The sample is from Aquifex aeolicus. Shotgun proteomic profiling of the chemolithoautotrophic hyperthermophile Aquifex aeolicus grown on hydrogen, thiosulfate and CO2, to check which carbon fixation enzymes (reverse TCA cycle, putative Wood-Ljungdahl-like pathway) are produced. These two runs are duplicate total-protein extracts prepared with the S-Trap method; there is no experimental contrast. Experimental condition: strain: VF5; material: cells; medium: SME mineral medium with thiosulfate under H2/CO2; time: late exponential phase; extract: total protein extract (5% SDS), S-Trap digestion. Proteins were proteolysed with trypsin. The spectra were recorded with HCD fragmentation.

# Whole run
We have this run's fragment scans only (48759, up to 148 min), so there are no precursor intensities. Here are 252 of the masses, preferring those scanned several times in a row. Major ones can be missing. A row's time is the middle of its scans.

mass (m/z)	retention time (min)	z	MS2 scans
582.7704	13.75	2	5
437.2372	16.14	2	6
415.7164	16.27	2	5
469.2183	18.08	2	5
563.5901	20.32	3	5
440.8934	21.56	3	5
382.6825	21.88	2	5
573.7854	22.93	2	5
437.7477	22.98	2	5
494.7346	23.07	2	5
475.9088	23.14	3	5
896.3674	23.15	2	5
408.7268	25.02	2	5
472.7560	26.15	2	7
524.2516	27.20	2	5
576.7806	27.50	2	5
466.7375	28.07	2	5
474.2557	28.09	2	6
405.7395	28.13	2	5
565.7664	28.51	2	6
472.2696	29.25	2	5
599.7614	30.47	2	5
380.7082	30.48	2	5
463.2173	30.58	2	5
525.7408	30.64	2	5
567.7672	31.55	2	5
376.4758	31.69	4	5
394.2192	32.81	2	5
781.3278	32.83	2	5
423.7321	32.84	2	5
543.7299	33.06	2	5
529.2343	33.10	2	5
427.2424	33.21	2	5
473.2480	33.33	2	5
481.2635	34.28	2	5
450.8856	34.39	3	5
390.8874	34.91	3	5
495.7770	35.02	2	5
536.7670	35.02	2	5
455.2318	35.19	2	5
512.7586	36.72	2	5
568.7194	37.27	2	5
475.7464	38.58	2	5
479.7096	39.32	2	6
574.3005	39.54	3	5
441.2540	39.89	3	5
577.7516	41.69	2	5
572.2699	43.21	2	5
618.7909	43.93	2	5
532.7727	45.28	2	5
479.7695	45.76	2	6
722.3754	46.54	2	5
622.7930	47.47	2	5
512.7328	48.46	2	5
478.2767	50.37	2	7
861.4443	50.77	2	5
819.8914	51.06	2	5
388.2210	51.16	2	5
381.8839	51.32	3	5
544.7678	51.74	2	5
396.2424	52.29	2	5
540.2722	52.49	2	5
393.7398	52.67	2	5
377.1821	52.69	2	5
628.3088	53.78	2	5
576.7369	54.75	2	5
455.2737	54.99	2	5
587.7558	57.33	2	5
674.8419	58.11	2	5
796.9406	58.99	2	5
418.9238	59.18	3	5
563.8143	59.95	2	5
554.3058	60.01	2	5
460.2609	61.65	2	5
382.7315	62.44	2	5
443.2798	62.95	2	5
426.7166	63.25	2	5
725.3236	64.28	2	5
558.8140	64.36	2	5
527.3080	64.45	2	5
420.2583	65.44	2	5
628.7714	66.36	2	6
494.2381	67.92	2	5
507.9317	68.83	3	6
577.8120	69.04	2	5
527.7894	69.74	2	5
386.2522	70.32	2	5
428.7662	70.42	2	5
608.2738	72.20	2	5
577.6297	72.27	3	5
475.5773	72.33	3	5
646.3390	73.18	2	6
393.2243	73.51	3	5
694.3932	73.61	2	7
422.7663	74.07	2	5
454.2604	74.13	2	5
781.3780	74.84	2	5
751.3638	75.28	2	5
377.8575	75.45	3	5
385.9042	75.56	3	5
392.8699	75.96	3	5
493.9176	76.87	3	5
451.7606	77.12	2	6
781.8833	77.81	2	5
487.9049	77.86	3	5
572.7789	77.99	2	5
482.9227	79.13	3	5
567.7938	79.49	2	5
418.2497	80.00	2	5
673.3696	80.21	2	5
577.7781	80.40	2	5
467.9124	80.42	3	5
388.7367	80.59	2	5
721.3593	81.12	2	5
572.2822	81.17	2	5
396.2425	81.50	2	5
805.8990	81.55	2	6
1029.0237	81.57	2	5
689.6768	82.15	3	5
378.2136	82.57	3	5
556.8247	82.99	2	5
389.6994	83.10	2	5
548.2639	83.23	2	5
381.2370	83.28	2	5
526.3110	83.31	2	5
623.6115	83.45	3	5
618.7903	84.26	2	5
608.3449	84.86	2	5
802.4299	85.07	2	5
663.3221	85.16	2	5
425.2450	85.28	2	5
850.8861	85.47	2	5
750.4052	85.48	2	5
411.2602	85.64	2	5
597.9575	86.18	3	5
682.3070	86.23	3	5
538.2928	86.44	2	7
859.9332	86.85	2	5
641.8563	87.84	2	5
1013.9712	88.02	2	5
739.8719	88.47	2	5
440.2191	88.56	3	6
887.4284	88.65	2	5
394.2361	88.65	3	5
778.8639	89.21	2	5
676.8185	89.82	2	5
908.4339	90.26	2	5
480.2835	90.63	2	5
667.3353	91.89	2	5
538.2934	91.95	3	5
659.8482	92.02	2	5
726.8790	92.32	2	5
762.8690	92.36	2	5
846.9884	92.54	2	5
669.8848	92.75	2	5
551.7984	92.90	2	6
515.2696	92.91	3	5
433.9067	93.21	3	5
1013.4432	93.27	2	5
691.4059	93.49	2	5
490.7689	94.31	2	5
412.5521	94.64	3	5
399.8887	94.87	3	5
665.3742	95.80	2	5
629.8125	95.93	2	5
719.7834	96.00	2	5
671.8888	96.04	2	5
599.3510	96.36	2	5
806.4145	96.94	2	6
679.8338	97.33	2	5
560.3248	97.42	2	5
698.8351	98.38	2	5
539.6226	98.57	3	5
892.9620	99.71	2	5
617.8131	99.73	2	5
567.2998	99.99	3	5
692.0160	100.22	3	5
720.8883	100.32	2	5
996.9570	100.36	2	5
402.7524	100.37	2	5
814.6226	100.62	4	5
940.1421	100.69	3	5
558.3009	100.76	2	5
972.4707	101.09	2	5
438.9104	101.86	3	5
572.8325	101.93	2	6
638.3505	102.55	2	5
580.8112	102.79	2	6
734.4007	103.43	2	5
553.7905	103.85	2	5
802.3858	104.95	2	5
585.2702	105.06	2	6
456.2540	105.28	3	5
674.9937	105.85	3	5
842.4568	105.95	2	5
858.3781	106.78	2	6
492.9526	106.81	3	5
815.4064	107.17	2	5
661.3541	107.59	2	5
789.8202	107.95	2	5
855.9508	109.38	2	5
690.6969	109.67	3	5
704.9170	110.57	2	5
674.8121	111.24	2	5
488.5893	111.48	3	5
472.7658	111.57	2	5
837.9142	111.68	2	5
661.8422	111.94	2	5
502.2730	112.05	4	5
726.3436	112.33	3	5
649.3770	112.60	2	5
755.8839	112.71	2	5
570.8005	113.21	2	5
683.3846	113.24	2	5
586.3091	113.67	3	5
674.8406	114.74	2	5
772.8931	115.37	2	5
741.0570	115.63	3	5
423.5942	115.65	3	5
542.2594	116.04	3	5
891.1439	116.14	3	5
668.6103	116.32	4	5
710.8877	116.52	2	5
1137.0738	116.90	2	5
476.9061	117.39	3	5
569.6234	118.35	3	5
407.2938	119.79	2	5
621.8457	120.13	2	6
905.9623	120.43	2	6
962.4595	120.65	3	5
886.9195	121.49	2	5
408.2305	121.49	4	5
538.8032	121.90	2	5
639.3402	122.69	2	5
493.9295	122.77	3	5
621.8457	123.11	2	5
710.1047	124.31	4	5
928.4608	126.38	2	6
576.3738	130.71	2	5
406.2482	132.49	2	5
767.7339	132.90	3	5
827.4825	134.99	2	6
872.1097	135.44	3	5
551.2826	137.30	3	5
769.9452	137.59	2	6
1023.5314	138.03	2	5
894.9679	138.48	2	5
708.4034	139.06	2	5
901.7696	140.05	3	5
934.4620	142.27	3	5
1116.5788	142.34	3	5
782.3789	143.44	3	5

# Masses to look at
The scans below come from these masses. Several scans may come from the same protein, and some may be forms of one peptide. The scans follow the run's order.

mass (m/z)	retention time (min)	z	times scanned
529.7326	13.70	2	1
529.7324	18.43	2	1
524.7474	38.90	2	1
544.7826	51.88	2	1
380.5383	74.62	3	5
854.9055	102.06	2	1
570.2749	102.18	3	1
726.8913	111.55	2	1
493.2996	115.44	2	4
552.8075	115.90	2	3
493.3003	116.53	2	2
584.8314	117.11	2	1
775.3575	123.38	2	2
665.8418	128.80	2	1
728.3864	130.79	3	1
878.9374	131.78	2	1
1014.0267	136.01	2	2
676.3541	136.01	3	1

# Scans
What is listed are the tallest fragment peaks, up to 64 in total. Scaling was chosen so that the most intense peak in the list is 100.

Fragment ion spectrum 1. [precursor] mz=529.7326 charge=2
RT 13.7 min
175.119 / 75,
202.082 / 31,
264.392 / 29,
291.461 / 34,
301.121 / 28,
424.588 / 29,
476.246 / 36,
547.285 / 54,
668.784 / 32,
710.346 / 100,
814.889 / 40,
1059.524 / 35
Marked peaks: y1 = 175.119; y4 = 476.246; y5 = 547.285; y6 = 710.346; b2 = 202.082
Top candidate: NSM[+15.9949]YATAER [very high]
Protein: Argininosuccinate lyase (argH, O67383)

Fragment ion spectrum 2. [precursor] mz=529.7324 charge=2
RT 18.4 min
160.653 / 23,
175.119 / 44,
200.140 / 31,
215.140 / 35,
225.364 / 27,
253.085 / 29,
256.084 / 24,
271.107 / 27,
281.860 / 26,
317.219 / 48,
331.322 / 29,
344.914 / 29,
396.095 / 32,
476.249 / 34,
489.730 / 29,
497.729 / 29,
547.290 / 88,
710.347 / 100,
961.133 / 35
Same precursor as scan 1, but 5 min later. Shared peaks include that scan's y1, y4, y5 and y6.
Marked peaks: y1 = 175.119; y4 = 476.249; y5 = 547.290; y6 = 710.347; prec-CH4SO^2 = 497.729
Top candidate: NSM[+15.9949]YATAER [very high]
Protein: Argininosuccinate lyase (argH, O67383)

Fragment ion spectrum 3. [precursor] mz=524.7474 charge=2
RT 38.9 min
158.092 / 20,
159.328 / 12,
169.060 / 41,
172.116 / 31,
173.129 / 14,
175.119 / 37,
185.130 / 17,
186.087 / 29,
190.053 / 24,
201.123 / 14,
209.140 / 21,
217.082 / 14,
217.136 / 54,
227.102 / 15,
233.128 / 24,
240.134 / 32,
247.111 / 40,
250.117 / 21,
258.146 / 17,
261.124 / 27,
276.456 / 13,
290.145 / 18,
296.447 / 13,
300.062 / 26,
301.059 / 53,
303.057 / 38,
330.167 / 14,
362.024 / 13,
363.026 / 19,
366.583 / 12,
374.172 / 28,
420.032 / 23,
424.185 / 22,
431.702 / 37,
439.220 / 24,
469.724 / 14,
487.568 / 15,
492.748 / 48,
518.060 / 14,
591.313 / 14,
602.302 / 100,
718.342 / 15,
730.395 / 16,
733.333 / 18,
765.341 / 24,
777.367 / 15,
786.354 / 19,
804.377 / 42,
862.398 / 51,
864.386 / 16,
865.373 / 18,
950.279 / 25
Marked peaks: y1 = 175.119; y5 = 602.302; y6 = 730.395; b1 = 190.053; y1-NH3 = 158.092; prec-CH4SO^2 = 492.748
Top candidate: [+42.0106]-M[+15.9949]EKPWSGR [moderate]
Protein: Argininosuccinate lyase (argH, O67383), if the peptide is right

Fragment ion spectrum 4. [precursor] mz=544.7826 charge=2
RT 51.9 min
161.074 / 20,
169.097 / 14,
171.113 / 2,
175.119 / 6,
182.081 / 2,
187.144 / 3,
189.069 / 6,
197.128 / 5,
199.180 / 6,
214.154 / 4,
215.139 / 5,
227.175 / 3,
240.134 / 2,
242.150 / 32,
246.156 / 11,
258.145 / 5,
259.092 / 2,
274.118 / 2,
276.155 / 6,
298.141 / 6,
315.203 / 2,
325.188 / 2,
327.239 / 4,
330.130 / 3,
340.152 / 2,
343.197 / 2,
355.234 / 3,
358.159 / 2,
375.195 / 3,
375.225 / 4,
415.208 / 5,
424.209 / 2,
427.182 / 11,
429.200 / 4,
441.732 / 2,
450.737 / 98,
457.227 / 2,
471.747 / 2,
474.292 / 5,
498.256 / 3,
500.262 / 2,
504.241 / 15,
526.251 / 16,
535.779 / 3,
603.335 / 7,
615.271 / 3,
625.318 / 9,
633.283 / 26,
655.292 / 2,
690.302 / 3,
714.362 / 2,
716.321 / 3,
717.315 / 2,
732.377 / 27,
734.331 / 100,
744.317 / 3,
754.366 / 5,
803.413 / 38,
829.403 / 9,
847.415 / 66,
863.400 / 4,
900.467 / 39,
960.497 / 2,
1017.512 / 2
Marked peaks: y1 = 175.119; y2 = 246.156; y3 = 375.195; y4 = 504.241; y5 = 633.283; y6 = 734.331; y7 = 847.415; y7^2 = 424.209; y8 = 960.497; y9 = 1017.512; b3 = 242.150; b4 = 355.234; b7 = 714.362; y5-H2O = 615.271; y6-H2O = 716.321; y7-H2O = 829.403; y7-H2O^2 = 415.208; y8-H2O^2 = 471.747; y9-H2O^2 = 500.262; a3 = 214.154; a4 = 327.239; prec-H2O^2 = 535.779; internal GI = 171.113; internal LT-CO = 187.144; internal LT-H2O = 197.128; internal IL-CO = 199.180; internal LT = 215.139; internal IL = 227.175; internal EE = 259.092; internal EEA = 330.130
Top candidate: AGILTEEEAR [very high]
Protein: Argininosuccinate lyase (argH, O67383)
Likely co-fragmented peptide: GMPAEEVVEK (2+), giving b2 = 189.069; y2 = 276.155; y3 = 375.225; y4 = 474.292; y5 = 603.335; y6 = 732.377; y7 = 803.413; y8 = 900.467

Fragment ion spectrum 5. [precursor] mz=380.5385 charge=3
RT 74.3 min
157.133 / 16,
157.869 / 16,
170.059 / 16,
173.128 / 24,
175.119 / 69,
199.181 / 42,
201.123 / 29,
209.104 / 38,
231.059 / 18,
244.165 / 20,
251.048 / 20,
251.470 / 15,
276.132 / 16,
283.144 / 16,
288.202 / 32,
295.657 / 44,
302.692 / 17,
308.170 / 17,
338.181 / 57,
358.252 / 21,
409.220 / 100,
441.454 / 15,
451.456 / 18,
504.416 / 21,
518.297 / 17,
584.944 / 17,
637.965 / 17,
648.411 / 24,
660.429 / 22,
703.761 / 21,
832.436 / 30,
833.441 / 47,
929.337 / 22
Marked peaks: y1 = 175.119; y2 = 338.181; y3 = 409.220; y6 = 832.436; b3 = 308.170
Top candidate: VAHYFLAYR [very high]
Protein: Argininosuccinate lyase (argH, O67383)

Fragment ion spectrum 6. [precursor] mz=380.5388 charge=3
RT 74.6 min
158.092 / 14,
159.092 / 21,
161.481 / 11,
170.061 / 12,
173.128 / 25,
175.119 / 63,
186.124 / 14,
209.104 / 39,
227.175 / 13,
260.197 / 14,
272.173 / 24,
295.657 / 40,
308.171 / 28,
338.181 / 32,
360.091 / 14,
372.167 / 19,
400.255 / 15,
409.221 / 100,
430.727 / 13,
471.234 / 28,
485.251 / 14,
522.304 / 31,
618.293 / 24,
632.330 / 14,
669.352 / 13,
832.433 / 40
Same precursor as scan 5 and at about the same time. The peaks in common include scan 5's b3, y1, y2, y3 and y6.
Marked peaks: y1 = 175.119; y2 = 338.181; y3 = 409.221; y4 = 522.304; y6 = 832.433; y7^2 = 485.251; b3 = 308.171; b4 = 471.234; y1-NH3 = 158.092; internal AH = 209.104; internal AHY = 372.167
Top candidate: VAHYFLAYR [very high]
Protein: Argininosuccinate lyase (argH, O67383)

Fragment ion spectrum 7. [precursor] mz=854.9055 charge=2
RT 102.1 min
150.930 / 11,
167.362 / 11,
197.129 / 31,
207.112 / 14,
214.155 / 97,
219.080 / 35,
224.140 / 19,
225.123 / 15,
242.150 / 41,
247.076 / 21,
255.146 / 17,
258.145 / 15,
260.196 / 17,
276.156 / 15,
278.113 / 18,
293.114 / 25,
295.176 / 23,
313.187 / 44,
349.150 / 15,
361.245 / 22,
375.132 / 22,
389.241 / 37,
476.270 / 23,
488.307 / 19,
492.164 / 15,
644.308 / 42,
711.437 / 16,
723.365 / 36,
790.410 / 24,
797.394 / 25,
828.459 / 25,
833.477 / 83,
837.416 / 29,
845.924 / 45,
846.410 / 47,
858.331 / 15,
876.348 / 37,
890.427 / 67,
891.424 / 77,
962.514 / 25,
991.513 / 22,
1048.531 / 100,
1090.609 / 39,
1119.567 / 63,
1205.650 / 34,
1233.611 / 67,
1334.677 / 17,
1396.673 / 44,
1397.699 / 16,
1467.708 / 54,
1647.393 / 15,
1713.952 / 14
Marked peaks: y2 = 260.196; y3 = 361.245; y4 = 476.270; y7 = 833.477; y8 = 962.514; y9 = 1090.609; y10 = 1205.650; y11 = 1334.677; y13^2 = 797.394; b2 = 247.076; b3 = 375.132; b7 = 876.348; y12-NH3^2 = 723.365; b7-H2O = 858.331; a2 = 219.080; prec-NH3^2 = 846.410
Top candidate: DMQEDKEPLFDTLK [very high]
Protein: Argininosuccinate lyase (argH, O67383)

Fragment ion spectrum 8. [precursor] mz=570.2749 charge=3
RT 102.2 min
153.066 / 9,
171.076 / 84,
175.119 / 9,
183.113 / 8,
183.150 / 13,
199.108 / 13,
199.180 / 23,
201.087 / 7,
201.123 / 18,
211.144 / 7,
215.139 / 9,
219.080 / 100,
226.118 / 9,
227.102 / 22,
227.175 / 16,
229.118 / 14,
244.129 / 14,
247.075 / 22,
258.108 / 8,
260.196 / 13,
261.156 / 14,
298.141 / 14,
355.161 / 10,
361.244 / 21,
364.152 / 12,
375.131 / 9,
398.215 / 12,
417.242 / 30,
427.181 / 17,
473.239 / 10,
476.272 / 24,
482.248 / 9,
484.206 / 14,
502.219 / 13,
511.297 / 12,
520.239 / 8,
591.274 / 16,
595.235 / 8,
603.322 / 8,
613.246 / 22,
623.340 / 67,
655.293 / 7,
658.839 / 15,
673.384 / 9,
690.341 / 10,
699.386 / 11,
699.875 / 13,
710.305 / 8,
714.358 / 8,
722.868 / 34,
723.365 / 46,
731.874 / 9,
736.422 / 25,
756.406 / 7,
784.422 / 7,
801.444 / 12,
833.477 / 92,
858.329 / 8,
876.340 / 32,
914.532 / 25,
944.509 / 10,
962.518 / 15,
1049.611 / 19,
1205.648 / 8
The same neutral mass as scan 7, in a different charge state and at about the same time. Shared peaks include scan 7's b3, b7, y2, y3, y4, y7, y8 and y10.
Marked peaks: y2 = 260.196; y3 = 361.244; y4 = 476.272; y5 = 623.340; y6 = 736.422; y7 = 833.477; y7^2 = 417.242; y8 = 962.518; y10 = 1205.648; y10^2 = 603.322; y12^2 = 731.874; b2 = 247.075; b3 = 375.131; b7 = 876.340; y8-H2O = 944.509; y11-H2O^2 = 658.839; y12-H2O^2 = 722.868; y12-NH3^2 = 723.365; b7-H2O = 858.329; a2 = 219.080; internal PL-CO = 183.150; internal EP-CO = 199.108; internal PL = 211.144; internal TL = 215.139; internal EP = 227.102; internal DK = 244.129; internal QE = 258.108; internal FDT = 364.152; internal PLFD = 473.239
Top candidate: DMQEDKEPLFDTLK [very high]
Protein: Argininosuccinate lyase (argH, O67383)
Likely co-fragmented peptide: IDPEAEINPNHPNLTILHNK (4+), giving b2 = 229.118; y2 = 261.156; y3 = 398.215; y4 = 511.297; b6 = 655.293; y9 = 1049.611

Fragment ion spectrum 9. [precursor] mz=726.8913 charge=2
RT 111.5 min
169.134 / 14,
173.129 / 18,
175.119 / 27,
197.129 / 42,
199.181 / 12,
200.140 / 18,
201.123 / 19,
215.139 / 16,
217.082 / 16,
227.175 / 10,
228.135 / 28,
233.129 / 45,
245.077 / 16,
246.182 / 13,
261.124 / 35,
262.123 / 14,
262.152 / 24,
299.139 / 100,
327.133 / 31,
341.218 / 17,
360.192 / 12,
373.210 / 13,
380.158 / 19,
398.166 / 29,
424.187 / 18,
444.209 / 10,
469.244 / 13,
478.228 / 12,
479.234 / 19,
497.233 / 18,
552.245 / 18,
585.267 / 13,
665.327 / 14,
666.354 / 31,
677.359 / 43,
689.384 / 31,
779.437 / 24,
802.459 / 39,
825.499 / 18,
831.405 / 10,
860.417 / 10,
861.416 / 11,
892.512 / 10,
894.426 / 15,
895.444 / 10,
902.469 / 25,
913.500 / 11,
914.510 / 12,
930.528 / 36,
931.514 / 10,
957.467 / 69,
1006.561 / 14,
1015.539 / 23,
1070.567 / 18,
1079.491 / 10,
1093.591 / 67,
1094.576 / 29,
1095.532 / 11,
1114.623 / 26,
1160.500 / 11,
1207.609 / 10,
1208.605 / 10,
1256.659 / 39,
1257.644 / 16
Marked peaks: y2 = 246.182; y6 = 689.384; y8 = 930.528; y9 = 1093.591; y10 = 1256.659; y11^2 = 677.359; b2 = 197.129; b3 = 360.192; b10 = 1207.609; y8-NH3 = 913.500; a2 = 169.134; internal PYY = 424.187; internal LSEN = 444.209; internal PYYQ = 552.245; internal PYYQL = 665.327; y8-NH3 M+1 = 914.510; b10 M+1 = 1208.605
Top candidate: VPYYQLSENLVK [very high]
Protein: Selenide, water dikinase (selD, O67139)

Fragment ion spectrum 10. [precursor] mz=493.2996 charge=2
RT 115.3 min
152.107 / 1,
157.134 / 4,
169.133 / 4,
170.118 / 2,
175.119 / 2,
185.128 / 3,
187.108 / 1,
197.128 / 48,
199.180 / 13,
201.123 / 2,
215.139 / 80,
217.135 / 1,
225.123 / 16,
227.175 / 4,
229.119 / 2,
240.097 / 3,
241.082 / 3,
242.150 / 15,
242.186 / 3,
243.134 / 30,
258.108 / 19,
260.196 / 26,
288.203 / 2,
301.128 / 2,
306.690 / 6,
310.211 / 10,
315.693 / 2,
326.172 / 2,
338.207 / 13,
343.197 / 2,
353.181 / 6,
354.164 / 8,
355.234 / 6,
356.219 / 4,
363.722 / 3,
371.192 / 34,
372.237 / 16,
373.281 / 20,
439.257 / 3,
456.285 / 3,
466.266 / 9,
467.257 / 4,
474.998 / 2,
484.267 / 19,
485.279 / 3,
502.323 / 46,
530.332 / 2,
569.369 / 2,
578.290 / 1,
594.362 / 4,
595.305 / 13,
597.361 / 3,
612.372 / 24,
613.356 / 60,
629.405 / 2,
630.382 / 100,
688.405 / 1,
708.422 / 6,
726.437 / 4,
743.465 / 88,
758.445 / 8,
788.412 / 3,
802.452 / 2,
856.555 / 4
Marked peaks: y2 = 260.196; y3 = 373.281; y4 = 502.323; y5 = 630.382; y5^2 = 315.693; y6 = 743.465; y6^2 = 372.237; y7 = 856.555; b2 = 243.134; b3 = 356.219; y2-H2O = 242.186; y5-H2O = 612.372; y5-NH3 = 613.356; y5-H2O^2 = 306.690; y6-NH3 = 726.437; y6-NH3^2 = 363.722; b2-H2O = 225.123; b3-H2O = 338.207; b4-H2O = 466.266; b5-H2O = 595.305; a2 = 215.139; internal LI-CO = 199.180; internal LI = 227.175; internal QE-H2O = 240.097; internal IQ = 242.150; internal QE = 258.108; internal IQE-H2O = 353.181; internal LIQ = 355.234; internal IQE = 371.192
Top candidate: ELIQELLK [very high]
Protein: Argininosuccinate lyase (argH, O67383)

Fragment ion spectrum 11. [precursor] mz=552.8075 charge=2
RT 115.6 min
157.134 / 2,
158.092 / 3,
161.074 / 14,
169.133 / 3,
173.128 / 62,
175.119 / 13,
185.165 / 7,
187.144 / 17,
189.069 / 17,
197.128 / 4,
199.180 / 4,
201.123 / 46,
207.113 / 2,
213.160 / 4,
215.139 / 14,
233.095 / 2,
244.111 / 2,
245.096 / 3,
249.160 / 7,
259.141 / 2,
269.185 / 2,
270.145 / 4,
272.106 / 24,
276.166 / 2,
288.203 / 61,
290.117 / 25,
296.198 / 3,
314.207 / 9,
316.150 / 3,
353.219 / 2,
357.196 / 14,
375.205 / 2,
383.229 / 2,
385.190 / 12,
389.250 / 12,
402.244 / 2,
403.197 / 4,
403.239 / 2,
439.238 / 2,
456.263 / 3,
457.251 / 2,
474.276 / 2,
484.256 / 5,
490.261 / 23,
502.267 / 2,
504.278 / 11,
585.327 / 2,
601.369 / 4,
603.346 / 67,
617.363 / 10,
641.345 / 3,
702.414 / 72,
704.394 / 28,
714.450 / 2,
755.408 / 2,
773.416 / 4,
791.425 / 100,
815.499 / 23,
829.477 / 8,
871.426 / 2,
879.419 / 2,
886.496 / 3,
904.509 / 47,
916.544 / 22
Marked peaks: y1 = 175.119; y2 = 288.203; y4 = 490.261; y5 = 603.346; y6 = 702.414; y7 = 815.499; y8 = 916.544; b2 = 189.069; b3 = 290.117; b4 = 403.197; b5 = 502.267; y1-NH3 = 158.092; b3-H2O = 272.106; b4-H2O = 385.190; b5-H2O = 484.256; a2 = 161.074; a4 = 375.205; a5 = 474.276; internal LV-CO = 185.165; internal TL-CO = 187.144; internal TL-H2O = 197.128; internal LV = 213.160; internal TL = 215.139; internal MT = 233.095; internal LSD = 316.150
Top candidate: GMTLVLSDLR [very high]
Protein: Argininosuccinate lyase (argH, O67383)
Likely co-fragmented peptide: SLISSLDLTR (2+), giving b2 = 201.123; y2 = 276.166; b3 = 314.207; y3 = 389.250; y4 = 504.278; y5 = 617.363; y6 = 704.394; y7 = 791.425; y8 = 904.509

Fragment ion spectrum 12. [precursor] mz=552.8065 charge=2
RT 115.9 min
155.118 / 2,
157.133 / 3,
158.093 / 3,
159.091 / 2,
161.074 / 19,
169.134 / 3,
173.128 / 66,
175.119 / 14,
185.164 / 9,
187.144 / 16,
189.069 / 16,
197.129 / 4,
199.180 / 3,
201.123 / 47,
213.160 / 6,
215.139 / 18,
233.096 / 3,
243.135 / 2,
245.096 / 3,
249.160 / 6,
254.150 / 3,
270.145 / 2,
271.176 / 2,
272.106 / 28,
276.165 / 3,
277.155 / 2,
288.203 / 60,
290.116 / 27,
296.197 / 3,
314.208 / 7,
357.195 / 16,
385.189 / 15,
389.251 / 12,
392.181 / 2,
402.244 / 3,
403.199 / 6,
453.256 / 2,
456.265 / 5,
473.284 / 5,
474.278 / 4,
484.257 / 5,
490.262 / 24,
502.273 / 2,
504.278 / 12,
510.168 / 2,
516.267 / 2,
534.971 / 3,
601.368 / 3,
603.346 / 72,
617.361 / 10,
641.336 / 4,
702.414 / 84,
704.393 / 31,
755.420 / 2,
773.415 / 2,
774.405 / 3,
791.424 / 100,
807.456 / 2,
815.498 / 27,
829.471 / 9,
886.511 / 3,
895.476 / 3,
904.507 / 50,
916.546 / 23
Same precursor as scan 11 and at about the same time. The peaks in common include that scan's b5, y1, y2, y4, y5, y6, y7 and y8.
Marked peaks: y1 = 175.119; y2 = 288.203; y4 = 490.262; y5 = 603.346; y6 = 702.414; y7 = 815.498; y8 = 916.546; b2 = 189.069; b3 = 290.116; b4 = 403.199; b5 = 502.273; y1-NH3 = 158.093; y2-NH3 = 271.176; b3-H2O = 272.106; b4-H2O = 385.189; b5-H2O = 484.257; a2 = 161.074; a5 = 474.278; internal LS-CO = 173.128; internal LV-CO = 185.164; internal TL-CO = 187.144; internal TL-H2O = 197.129; internal LS = 201.123; internal LV = 213.160; internal TL = 215.139; internal MT = 233.096; internal TLV-H2O = 296.197; internal TLV = 314.208
Top candidate: GMTLVLSDLR [very high]
Protein: Argininosuccinate lyase (argH, O67383)

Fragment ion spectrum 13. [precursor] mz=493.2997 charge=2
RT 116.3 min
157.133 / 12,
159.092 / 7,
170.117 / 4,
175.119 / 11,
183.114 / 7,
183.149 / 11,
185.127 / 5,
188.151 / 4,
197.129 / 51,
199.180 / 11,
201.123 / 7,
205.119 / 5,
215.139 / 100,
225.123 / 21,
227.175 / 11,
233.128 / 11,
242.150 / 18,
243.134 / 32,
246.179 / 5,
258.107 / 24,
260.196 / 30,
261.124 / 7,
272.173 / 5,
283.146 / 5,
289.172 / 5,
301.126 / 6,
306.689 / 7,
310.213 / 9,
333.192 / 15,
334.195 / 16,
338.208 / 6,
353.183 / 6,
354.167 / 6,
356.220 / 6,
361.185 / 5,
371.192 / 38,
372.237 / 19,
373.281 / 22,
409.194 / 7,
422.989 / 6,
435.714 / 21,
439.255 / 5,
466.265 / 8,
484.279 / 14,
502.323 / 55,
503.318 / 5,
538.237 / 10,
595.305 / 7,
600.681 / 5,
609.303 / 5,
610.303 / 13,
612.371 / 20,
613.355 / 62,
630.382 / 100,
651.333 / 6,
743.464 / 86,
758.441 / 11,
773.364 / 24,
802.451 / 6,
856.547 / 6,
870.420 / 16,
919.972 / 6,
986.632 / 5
The same precursor as scan 10. The peaks in common include that scan's b3, y2, y3, y4, y5, y6, y6^2 and y7.
Marked peaks: y2 = 260.196; y3 = 373.281; y4 = 502.323; y5 = 630.382; y6 = 743.464; y6^2 = 372.237; y7 = 856.547; b2 = 243.134; b3 = 356.220; b4 = 484.279; y5-H2O = 612.371; y5-NH3 = 613.355; y5-H2O^2 = 306.689; b2-H2O = 225.123; b3-H2O = 338.208; b4-H2O = 466.265; b5-H2O = 595.305; a2 = 215.139; internal LI-CO = 199.180; internal LI = 227.175; internal IQ = 242.150; internal QE = 258.107; internal IQE-H2O = 353.183; internal IQE = 371.192
Top candidate: ELIQELLK [very high]
Protein: Argininosuccinate lyase (argH, O67383)

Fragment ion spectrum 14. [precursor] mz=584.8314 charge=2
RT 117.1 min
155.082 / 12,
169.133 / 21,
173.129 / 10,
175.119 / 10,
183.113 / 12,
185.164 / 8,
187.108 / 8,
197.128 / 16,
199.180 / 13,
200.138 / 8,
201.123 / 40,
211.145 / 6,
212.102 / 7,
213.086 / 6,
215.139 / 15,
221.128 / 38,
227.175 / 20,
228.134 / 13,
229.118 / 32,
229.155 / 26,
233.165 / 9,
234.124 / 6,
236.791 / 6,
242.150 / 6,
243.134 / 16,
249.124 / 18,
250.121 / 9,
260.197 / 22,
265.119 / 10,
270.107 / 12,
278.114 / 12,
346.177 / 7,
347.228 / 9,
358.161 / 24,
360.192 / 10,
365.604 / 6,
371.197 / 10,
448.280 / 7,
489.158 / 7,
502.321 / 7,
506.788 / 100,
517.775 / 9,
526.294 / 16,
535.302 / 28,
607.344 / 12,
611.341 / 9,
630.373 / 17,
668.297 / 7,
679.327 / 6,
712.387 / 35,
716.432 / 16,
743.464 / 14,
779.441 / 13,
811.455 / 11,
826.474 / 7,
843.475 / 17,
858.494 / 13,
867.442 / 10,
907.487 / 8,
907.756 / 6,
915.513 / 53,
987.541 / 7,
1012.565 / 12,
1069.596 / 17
Marked peaks: y2 = 260.197; y4 = 502.321; y5 = 630.373; y6 = 743.464; y7 = 858.494; y8 = 915.513; y9 = 1012.565; y9^2 = 506.788; y10 = 1069.596; y10^2 = 535.302; y10-H2O^2 = 526.294; internal GPG = 212.102; internal PGD = 270.107
Top candidate: VGPGDLQEILK [very high]
Protein: Selenide, water dikinase (selD, O67139)
Likely co-fragmented peptide: INYNYEAAVTYTSLK (3+), giving b2 = 228.134; y3 = 347.228; y5 = 611.341; y6 = 712.387; y7 = 811.455

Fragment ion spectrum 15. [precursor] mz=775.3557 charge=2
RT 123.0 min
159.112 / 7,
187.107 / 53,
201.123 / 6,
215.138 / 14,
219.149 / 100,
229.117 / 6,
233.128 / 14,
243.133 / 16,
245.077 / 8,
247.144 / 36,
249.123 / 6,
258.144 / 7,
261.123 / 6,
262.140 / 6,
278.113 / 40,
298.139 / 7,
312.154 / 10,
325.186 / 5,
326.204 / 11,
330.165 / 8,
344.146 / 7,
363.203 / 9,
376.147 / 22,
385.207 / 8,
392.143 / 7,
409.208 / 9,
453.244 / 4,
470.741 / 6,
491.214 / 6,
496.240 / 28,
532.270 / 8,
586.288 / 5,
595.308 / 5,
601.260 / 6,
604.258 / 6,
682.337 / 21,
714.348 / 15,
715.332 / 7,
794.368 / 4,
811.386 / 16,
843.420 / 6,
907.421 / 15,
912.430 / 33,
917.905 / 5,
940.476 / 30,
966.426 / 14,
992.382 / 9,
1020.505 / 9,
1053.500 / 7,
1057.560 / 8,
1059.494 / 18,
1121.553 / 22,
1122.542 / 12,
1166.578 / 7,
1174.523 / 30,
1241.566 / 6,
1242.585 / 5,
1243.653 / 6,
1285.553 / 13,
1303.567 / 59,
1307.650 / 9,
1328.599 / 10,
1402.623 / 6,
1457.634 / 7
Marked peaks: y2 = 262.140; y3 = 409.208; y4 = 496.240; y5 = 595.308; y6 = 682.337; y7 = 811.386; y8 = 912.430; y9 = 1059.494; y10 = 1174.523; y11 = 1303.567; y12 = 1402.623; b2 = 247.144; b4 = 491.214; y11-H2O = 1285.553; a2 = 219.149; internal SV-CO = 159.112; internal SV = 187.107; internal VE-CO = 201.123; internal VE = 229.117; internal ED = 245.077; internal FT = 249.123; internal VED = 344.146; internal EDF = 392.143
Top candidate: FVEDFTESVSFDK [very high]
Protein: Argininosuccinate lyase (argH, O67383)
Likely co-fragmented peptide: GGYIPYDVESGEDPKEYFEK (3+), giving b3 = 278.113; y4 = 586.288; y5 = 715.332; y6 = 843.420; y7 = 940.476; y10 = 1241.566; y11 = 1328.599; y12 = 1457.634

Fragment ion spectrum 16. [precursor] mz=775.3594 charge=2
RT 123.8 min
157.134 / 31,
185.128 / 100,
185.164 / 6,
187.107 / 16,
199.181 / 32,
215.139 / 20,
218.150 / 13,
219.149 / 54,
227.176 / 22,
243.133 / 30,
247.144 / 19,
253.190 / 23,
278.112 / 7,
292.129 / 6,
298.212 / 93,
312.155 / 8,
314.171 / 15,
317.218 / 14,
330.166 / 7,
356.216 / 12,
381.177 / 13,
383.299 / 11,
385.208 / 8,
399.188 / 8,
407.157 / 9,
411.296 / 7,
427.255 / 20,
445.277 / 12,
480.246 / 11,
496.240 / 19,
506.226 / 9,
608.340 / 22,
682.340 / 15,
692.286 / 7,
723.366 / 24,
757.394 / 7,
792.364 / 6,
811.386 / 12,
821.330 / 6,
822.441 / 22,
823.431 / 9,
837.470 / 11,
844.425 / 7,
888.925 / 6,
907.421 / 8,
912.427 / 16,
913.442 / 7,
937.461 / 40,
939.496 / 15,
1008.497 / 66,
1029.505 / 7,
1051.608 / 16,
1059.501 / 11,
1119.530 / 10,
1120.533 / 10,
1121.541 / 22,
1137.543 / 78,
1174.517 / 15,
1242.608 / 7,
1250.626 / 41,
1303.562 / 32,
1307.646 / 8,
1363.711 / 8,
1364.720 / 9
Same precursor as scan 15. The peaks in common include scan 15's b2, y4, y6, y7, y8, y9, y10 and y11.
Marked peaks: y4 = 496.240; y6 = 682.340; y7 = 811.386; y8 = 912.427; y9 = 1059.501; y10 = 1174.517; y11 = 1303.562; b2 = 247.144; a2 = 219.149
Top candidate: FVEDFTESVSFDK [very high]
Protein: Argininosuccinate lyase (argH, O67383)
Likely co-fragmented peptide: LALLEADVDYQVAK (2+), giving b2 = 185.128; y2 = 218.150; b3 = 298.212; y3 = 317.218; b4 = 411.296; y4 = 445.277; y5 = 608.340; y6 = 723.366; y8 = 937.461; y9 = 1008.497; y10 = 1137.543; y11 = 1250.626; y12 = 1363.711

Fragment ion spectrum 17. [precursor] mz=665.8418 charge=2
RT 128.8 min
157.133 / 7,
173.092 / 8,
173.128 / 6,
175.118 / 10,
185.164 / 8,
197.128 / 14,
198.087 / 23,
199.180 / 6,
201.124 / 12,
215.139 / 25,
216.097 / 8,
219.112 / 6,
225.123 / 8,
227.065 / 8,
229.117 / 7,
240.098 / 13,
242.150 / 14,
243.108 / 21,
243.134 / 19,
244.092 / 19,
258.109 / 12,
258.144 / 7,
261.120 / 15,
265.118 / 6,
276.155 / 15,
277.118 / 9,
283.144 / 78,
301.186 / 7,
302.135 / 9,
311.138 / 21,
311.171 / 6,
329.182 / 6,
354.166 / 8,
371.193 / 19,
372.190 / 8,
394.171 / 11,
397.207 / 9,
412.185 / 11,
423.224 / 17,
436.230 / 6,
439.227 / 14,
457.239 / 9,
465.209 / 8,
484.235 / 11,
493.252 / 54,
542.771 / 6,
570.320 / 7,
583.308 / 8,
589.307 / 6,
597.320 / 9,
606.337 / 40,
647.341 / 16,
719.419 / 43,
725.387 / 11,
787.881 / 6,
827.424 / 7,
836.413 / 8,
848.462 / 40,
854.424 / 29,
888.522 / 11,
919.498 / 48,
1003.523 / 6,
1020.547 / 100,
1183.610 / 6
Marked peaks: y1 = 175.118; y3 = 436.230; y4 = 493.252; y5 = 606.337; y6 = 719.419; y7 = 848.462; y8 = 919.498; y9 = 1020.547; y10 = 1183.610; b2 = 311.138; b3 = 412.185; y5-NH3 = 589.307; y9-NH3 = 1003.523; y10-H2O^2 = 583.308; b3-H2O = 394.171; b4-H2O = 465.209; a2 = 283.144; internal TA = 173.092; internal EL-CO = 215.139; internal EL-H2O = 225.123; internal EL = 243.134; internal YT = 265.118; internal TAE = 302.135
Top candidate: FYTAELLGFNR [very high]
Protein: Argininosuccinate lyase (argH, O67383)

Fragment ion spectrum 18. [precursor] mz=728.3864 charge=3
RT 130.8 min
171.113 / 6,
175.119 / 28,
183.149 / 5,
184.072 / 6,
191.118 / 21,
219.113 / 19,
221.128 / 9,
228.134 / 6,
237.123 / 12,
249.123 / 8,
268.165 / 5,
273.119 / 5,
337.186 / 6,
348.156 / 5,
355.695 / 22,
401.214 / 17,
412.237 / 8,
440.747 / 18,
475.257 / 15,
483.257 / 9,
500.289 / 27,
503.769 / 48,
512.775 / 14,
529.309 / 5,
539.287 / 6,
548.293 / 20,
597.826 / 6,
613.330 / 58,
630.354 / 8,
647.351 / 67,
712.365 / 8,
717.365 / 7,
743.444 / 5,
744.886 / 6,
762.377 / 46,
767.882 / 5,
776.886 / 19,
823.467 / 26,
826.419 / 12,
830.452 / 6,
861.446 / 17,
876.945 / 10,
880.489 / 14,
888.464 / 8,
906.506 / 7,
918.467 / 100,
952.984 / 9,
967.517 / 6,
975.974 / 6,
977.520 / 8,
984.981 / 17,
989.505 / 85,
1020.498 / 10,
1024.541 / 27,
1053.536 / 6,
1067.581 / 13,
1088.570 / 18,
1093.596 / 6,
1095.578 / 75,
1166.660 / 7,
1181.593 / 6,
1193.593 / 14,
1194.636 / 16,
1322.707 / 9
Marked peaks: y1 = 175.119; y5 = 647.351; y6 = 762.377; y7 = 861.446; y8 = 918.467; y9 = 989.505; y10 = 1088.570; b5 = 613.330; b6^2 = 355.695; b7 = 823.467; b7^2 = 412.237; b8 = 880.489; b8^2 = 440.747; b9 = 967.517; b10 = 1024.541; b10^2 = 512.775; b11 = 1095.578; b11^2 = 548.293; b12 = 1194.636; b12^2 = 597.826; b14 = 1322.707; y2-NH3 = 273.119; y4-NH3 = 483.257; b9-H2O^2 = 475.257; b10-H2O^2 = 503.769; b11-H2O^2 = 539.287; a11 = 1067.581; a12 = 1166.660; internal LG = 171.113; internal GAV = 228.134; internal PLG = 268.165
Top candidate: RVDELPLGSGAVAGVDFPLDR [very high]
Protein: Argininosuccinate lyase (argH, O67383)

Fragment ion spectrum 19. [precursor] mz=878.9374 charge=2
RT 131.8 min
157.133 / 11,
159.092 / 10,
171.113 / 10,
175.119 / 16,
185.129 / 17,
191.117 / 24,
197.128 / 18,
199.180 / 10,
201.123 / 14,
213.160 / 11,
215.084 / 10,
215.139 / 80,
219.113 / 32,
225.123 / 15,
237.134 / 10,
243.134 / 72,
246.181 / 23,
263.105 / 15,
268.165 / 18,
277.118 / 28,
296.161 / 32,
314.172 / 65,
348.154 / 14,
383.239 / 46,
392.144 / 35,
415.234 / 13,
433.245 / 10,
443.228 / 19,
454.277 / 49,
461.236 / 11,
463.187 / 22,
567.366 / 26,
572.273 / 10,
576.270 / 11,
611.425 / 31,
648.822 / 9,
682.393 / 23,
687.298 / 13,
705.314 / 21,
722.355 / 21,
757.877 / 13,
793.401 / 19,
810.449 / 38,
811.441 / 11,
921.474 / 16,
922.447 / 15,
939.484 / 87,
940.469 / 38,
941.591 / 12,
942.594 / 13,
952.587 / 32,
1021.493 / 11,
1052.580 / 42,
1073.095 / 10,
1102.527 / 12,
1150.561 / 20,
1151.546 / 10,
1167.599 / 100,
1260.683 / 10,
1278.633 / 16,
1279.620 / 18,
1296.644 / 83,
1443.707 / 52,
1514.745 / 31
Marked peaks: y2 = 246.181; y3 = 383.239; y4 = 454.277; y5 = 567.366; y6 = 682.393; y7 = 810.449; y8 = 939.484; y9 = 1052.580; y10 = 1167.599; y11 = 1296.644; y11^2 = 648.822; y12 = 1443.707; y12^2 = 722.355; y13 = 1514.745; y13^2 = 757.877; b2 = 243.134; b3 = 314.172; b4 = 461.236; b6 = 705.314; y8-H2O = 921.474; y8-NH3 = 922.447; y10-NH3 = 1150.561; y11-H2O = 1278.633; y11-NH3 = 1279.620; b2-H2O = 225.123; b3-H2O = 296.161; b4-H2O = 443.228; b5-H2O = 572.273; b6-H2O = 687.298; a2 = 215.139; a4 = 433.245; internal LA-CO = 157.133; internal LA = 185.129; internal AF-CO = 191.117; internal AF = 219.113; internal HV = 237.134; internal FE = 277.118; internal AFE = 348.154; internal FED = 392.144
Top candidate: ELAFEDIEQDIAHVK [very high]
Protein: Argininosuccinate lyase (argH, O67383)

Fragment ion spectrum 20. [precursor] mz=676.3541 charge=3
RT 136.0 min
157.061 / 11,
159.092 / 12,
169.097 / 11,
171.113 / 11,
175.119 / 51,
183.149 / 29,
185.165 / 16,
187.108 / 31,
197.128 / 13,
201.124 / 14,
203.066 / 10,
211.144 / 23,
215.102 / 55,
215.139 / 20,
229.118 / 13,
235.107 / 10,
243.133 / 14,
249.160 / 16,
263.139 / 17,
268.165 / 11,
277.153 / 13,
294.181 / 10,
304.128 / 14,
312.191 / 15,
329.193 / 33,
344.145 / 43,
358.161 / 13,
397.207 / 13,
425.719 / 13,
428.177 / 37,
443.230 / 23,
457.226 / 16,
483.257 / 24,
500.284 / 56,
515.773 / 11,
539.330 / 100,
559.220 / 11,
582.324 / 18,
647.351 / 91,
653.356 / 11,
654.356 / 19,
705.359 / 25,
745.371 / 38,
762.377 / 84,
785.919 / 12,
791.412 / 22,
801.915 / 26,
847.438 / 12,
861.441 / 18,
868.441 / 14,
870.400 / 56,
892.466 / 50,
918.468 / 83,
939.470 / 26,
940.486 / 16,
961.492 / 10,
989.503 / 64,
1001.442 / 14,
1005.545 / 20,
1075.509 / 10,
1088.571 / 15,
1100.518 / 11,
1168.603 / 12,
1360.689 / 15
Compared with scan 18, the neutral mass is about 156.10 Da lighter. The peaks in common include scan 18's y1, y5, y6, y7, y8, y9 and y10. Shifted by that mass: scan 18's b5 to 457.226 (b4 here), b10 to 868.441 (b9 here), b11 to 939.470 (b10 here).
Marked peaks: y1 = 175.119; y4 = 500.284; y5 = 647.351; y6 = 762.377; y7 = 861.441; y8 = 918.468; y9 = 989.503; y10 = 1088.571; y14 = 1360.689; y16^2 = 785.919; b2 = 215.102; b3 = 344.145; b4 = 457.226; b9 = 868.441; b10 = 939.470; y4-NH3 = 483.257; a2 = 187.108; internal LG = 171.113; internal LP-CO = 183.149; internal LD-CO = 201.124; internal LP = 211.144; internal EL-CO = 215.139; internal LD = 229.118; internal EL = 243.133; internal PLG = 268.165; internal DEL = 358.161
Top candidate: VDELPLGSGAVAGVDFPLDR [very high]
Protein: Argininosuccinate lyase (argH, O67383)

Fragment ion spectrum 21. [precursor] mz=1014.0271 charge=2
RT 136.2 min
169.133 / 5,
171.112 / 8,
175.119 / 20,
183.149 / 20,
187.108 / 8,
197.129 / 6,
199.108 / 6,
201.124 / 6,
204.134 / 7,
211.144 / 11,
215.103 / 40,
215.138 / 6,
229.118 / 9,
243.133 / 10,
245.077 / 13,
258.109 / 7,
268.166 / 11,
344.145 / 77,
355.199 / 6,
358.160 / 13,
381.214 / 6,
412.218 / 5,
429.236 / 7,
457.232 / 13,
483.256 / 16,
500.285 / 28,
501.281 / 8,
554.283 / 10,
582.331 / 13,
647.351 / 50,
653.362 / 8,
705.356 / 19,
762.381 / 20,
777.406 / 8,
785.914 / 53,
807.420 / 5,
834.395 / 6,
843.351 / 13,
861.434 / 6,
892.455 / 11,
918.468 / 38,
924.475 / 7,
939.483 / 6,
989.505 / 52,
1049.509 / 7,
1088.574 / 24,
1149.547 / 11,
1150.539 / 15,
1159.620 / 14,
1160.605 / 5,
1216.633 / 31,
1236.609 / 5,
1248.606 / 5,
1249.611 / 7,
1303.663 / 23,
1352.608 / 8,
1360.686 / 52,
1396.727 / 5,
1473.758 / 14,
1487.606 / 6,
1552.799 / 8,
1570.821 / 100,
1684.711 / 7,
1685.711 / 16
The same neutral mass as scan 20, in a different charge state and at about the same time. Recurring here: that scan's y4, y5, y6, y8, y9, y10, y14 and y16^2.
Marked peaks: y1 = 175.119; y4 = 500.285; y5 = 647.351; y6 = 762.381; y8 = 918.468; y9 = 989.505; y10 = 1088.574; y11 = 1159.620; y12 = 1216.633; y13 = 1303.663; y14 = 1360.686; y15 = 1473.758; y16 = 1570.821; y16^2 = 785.914; b2 = 215.103; b3 = 344.145; b4 = 457.232; b5 = 554.283; b10 = 939.483; y4-NH3 = 483.256; y16-H2O = 1552.799; y16-NH3^2 = 777.406; a2 = 187.108; a4 = 429.236; internal LG = 171.112; internal LP-CO = 183.149; internal LD-CO = 201.124; internal LP = 211.144; internal EL-CO = 215.138; internal LD = 229.118; internal EL = 243.133; internal DE = 245.077; internal PLG = 268.166; internal PLGS = 355.199; internal DEL = 358.160; internal PLGSG = 412.218
Top candidate: VDELPLGSGAVAGVDFPLDR [very high]
Protein: Argininosuccinate lyase (argH, O67383)

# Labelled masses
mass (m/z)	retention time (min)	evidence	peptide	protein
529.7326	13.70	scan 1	NSM[+15.9949]YATAER	argH
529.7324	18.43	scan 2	NSM[+15.9949]YATAER	argH
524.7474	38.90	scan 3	[+42.0106]-M[+15.9949]EKPWSGR (uncertain)	argH, if the peptide is right
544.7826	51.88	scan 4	AGILTEEEAR	argH
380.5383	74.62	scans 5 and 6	VAHYFLAYR	argH
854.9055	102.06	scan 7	DMQEDKEPLFDTLK	argH
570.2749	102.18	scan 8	DMQEDKEPLFDTLK	argH
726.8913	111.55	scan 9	VPYYQLSENLVK	selD
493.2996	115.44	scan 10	ELIQELLK	argH
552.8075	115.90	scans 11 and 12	GMTLVLSDLR	argH
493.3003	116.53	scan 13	ELIQELLK	argH
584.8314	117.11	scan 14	VGPGDLQEILK	selD
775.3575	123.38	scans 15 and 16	FVEDFTESVSFDK	argH
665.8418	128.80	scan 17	FYTAELLGFNR	argH
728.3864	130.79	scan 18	RVDELPLGSGAVAGVDFPLDR	argH
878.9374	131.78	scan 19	ELAFEDIEQDIAHVK	argH
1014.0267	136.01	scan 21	VDELPLGSGAVAGVDFPLDR	argH
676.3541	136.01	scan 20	VDELPLGSGAVAGVDFPLDR	argH

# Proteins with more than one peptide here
- Scans 1, 2, 4, 5, 6, 7, 8, 10, 11, 12, 13, 15, 16, 17, 18, 19, 20 and 21: 11 peptides of Argininosuccinate lyase (argH, O67383). These scans cover residues 16-43, 48-65, 165-173, 189-220, 224-232, 320-333 and 341-350 of its 457 residues. Scan 3 may belong here too.
- Scans 9 and 14: 2 peptides of Selenide, water dikinase (selD, O67139). These scans cover residues 17-27 and 247-258 of its 336 residues.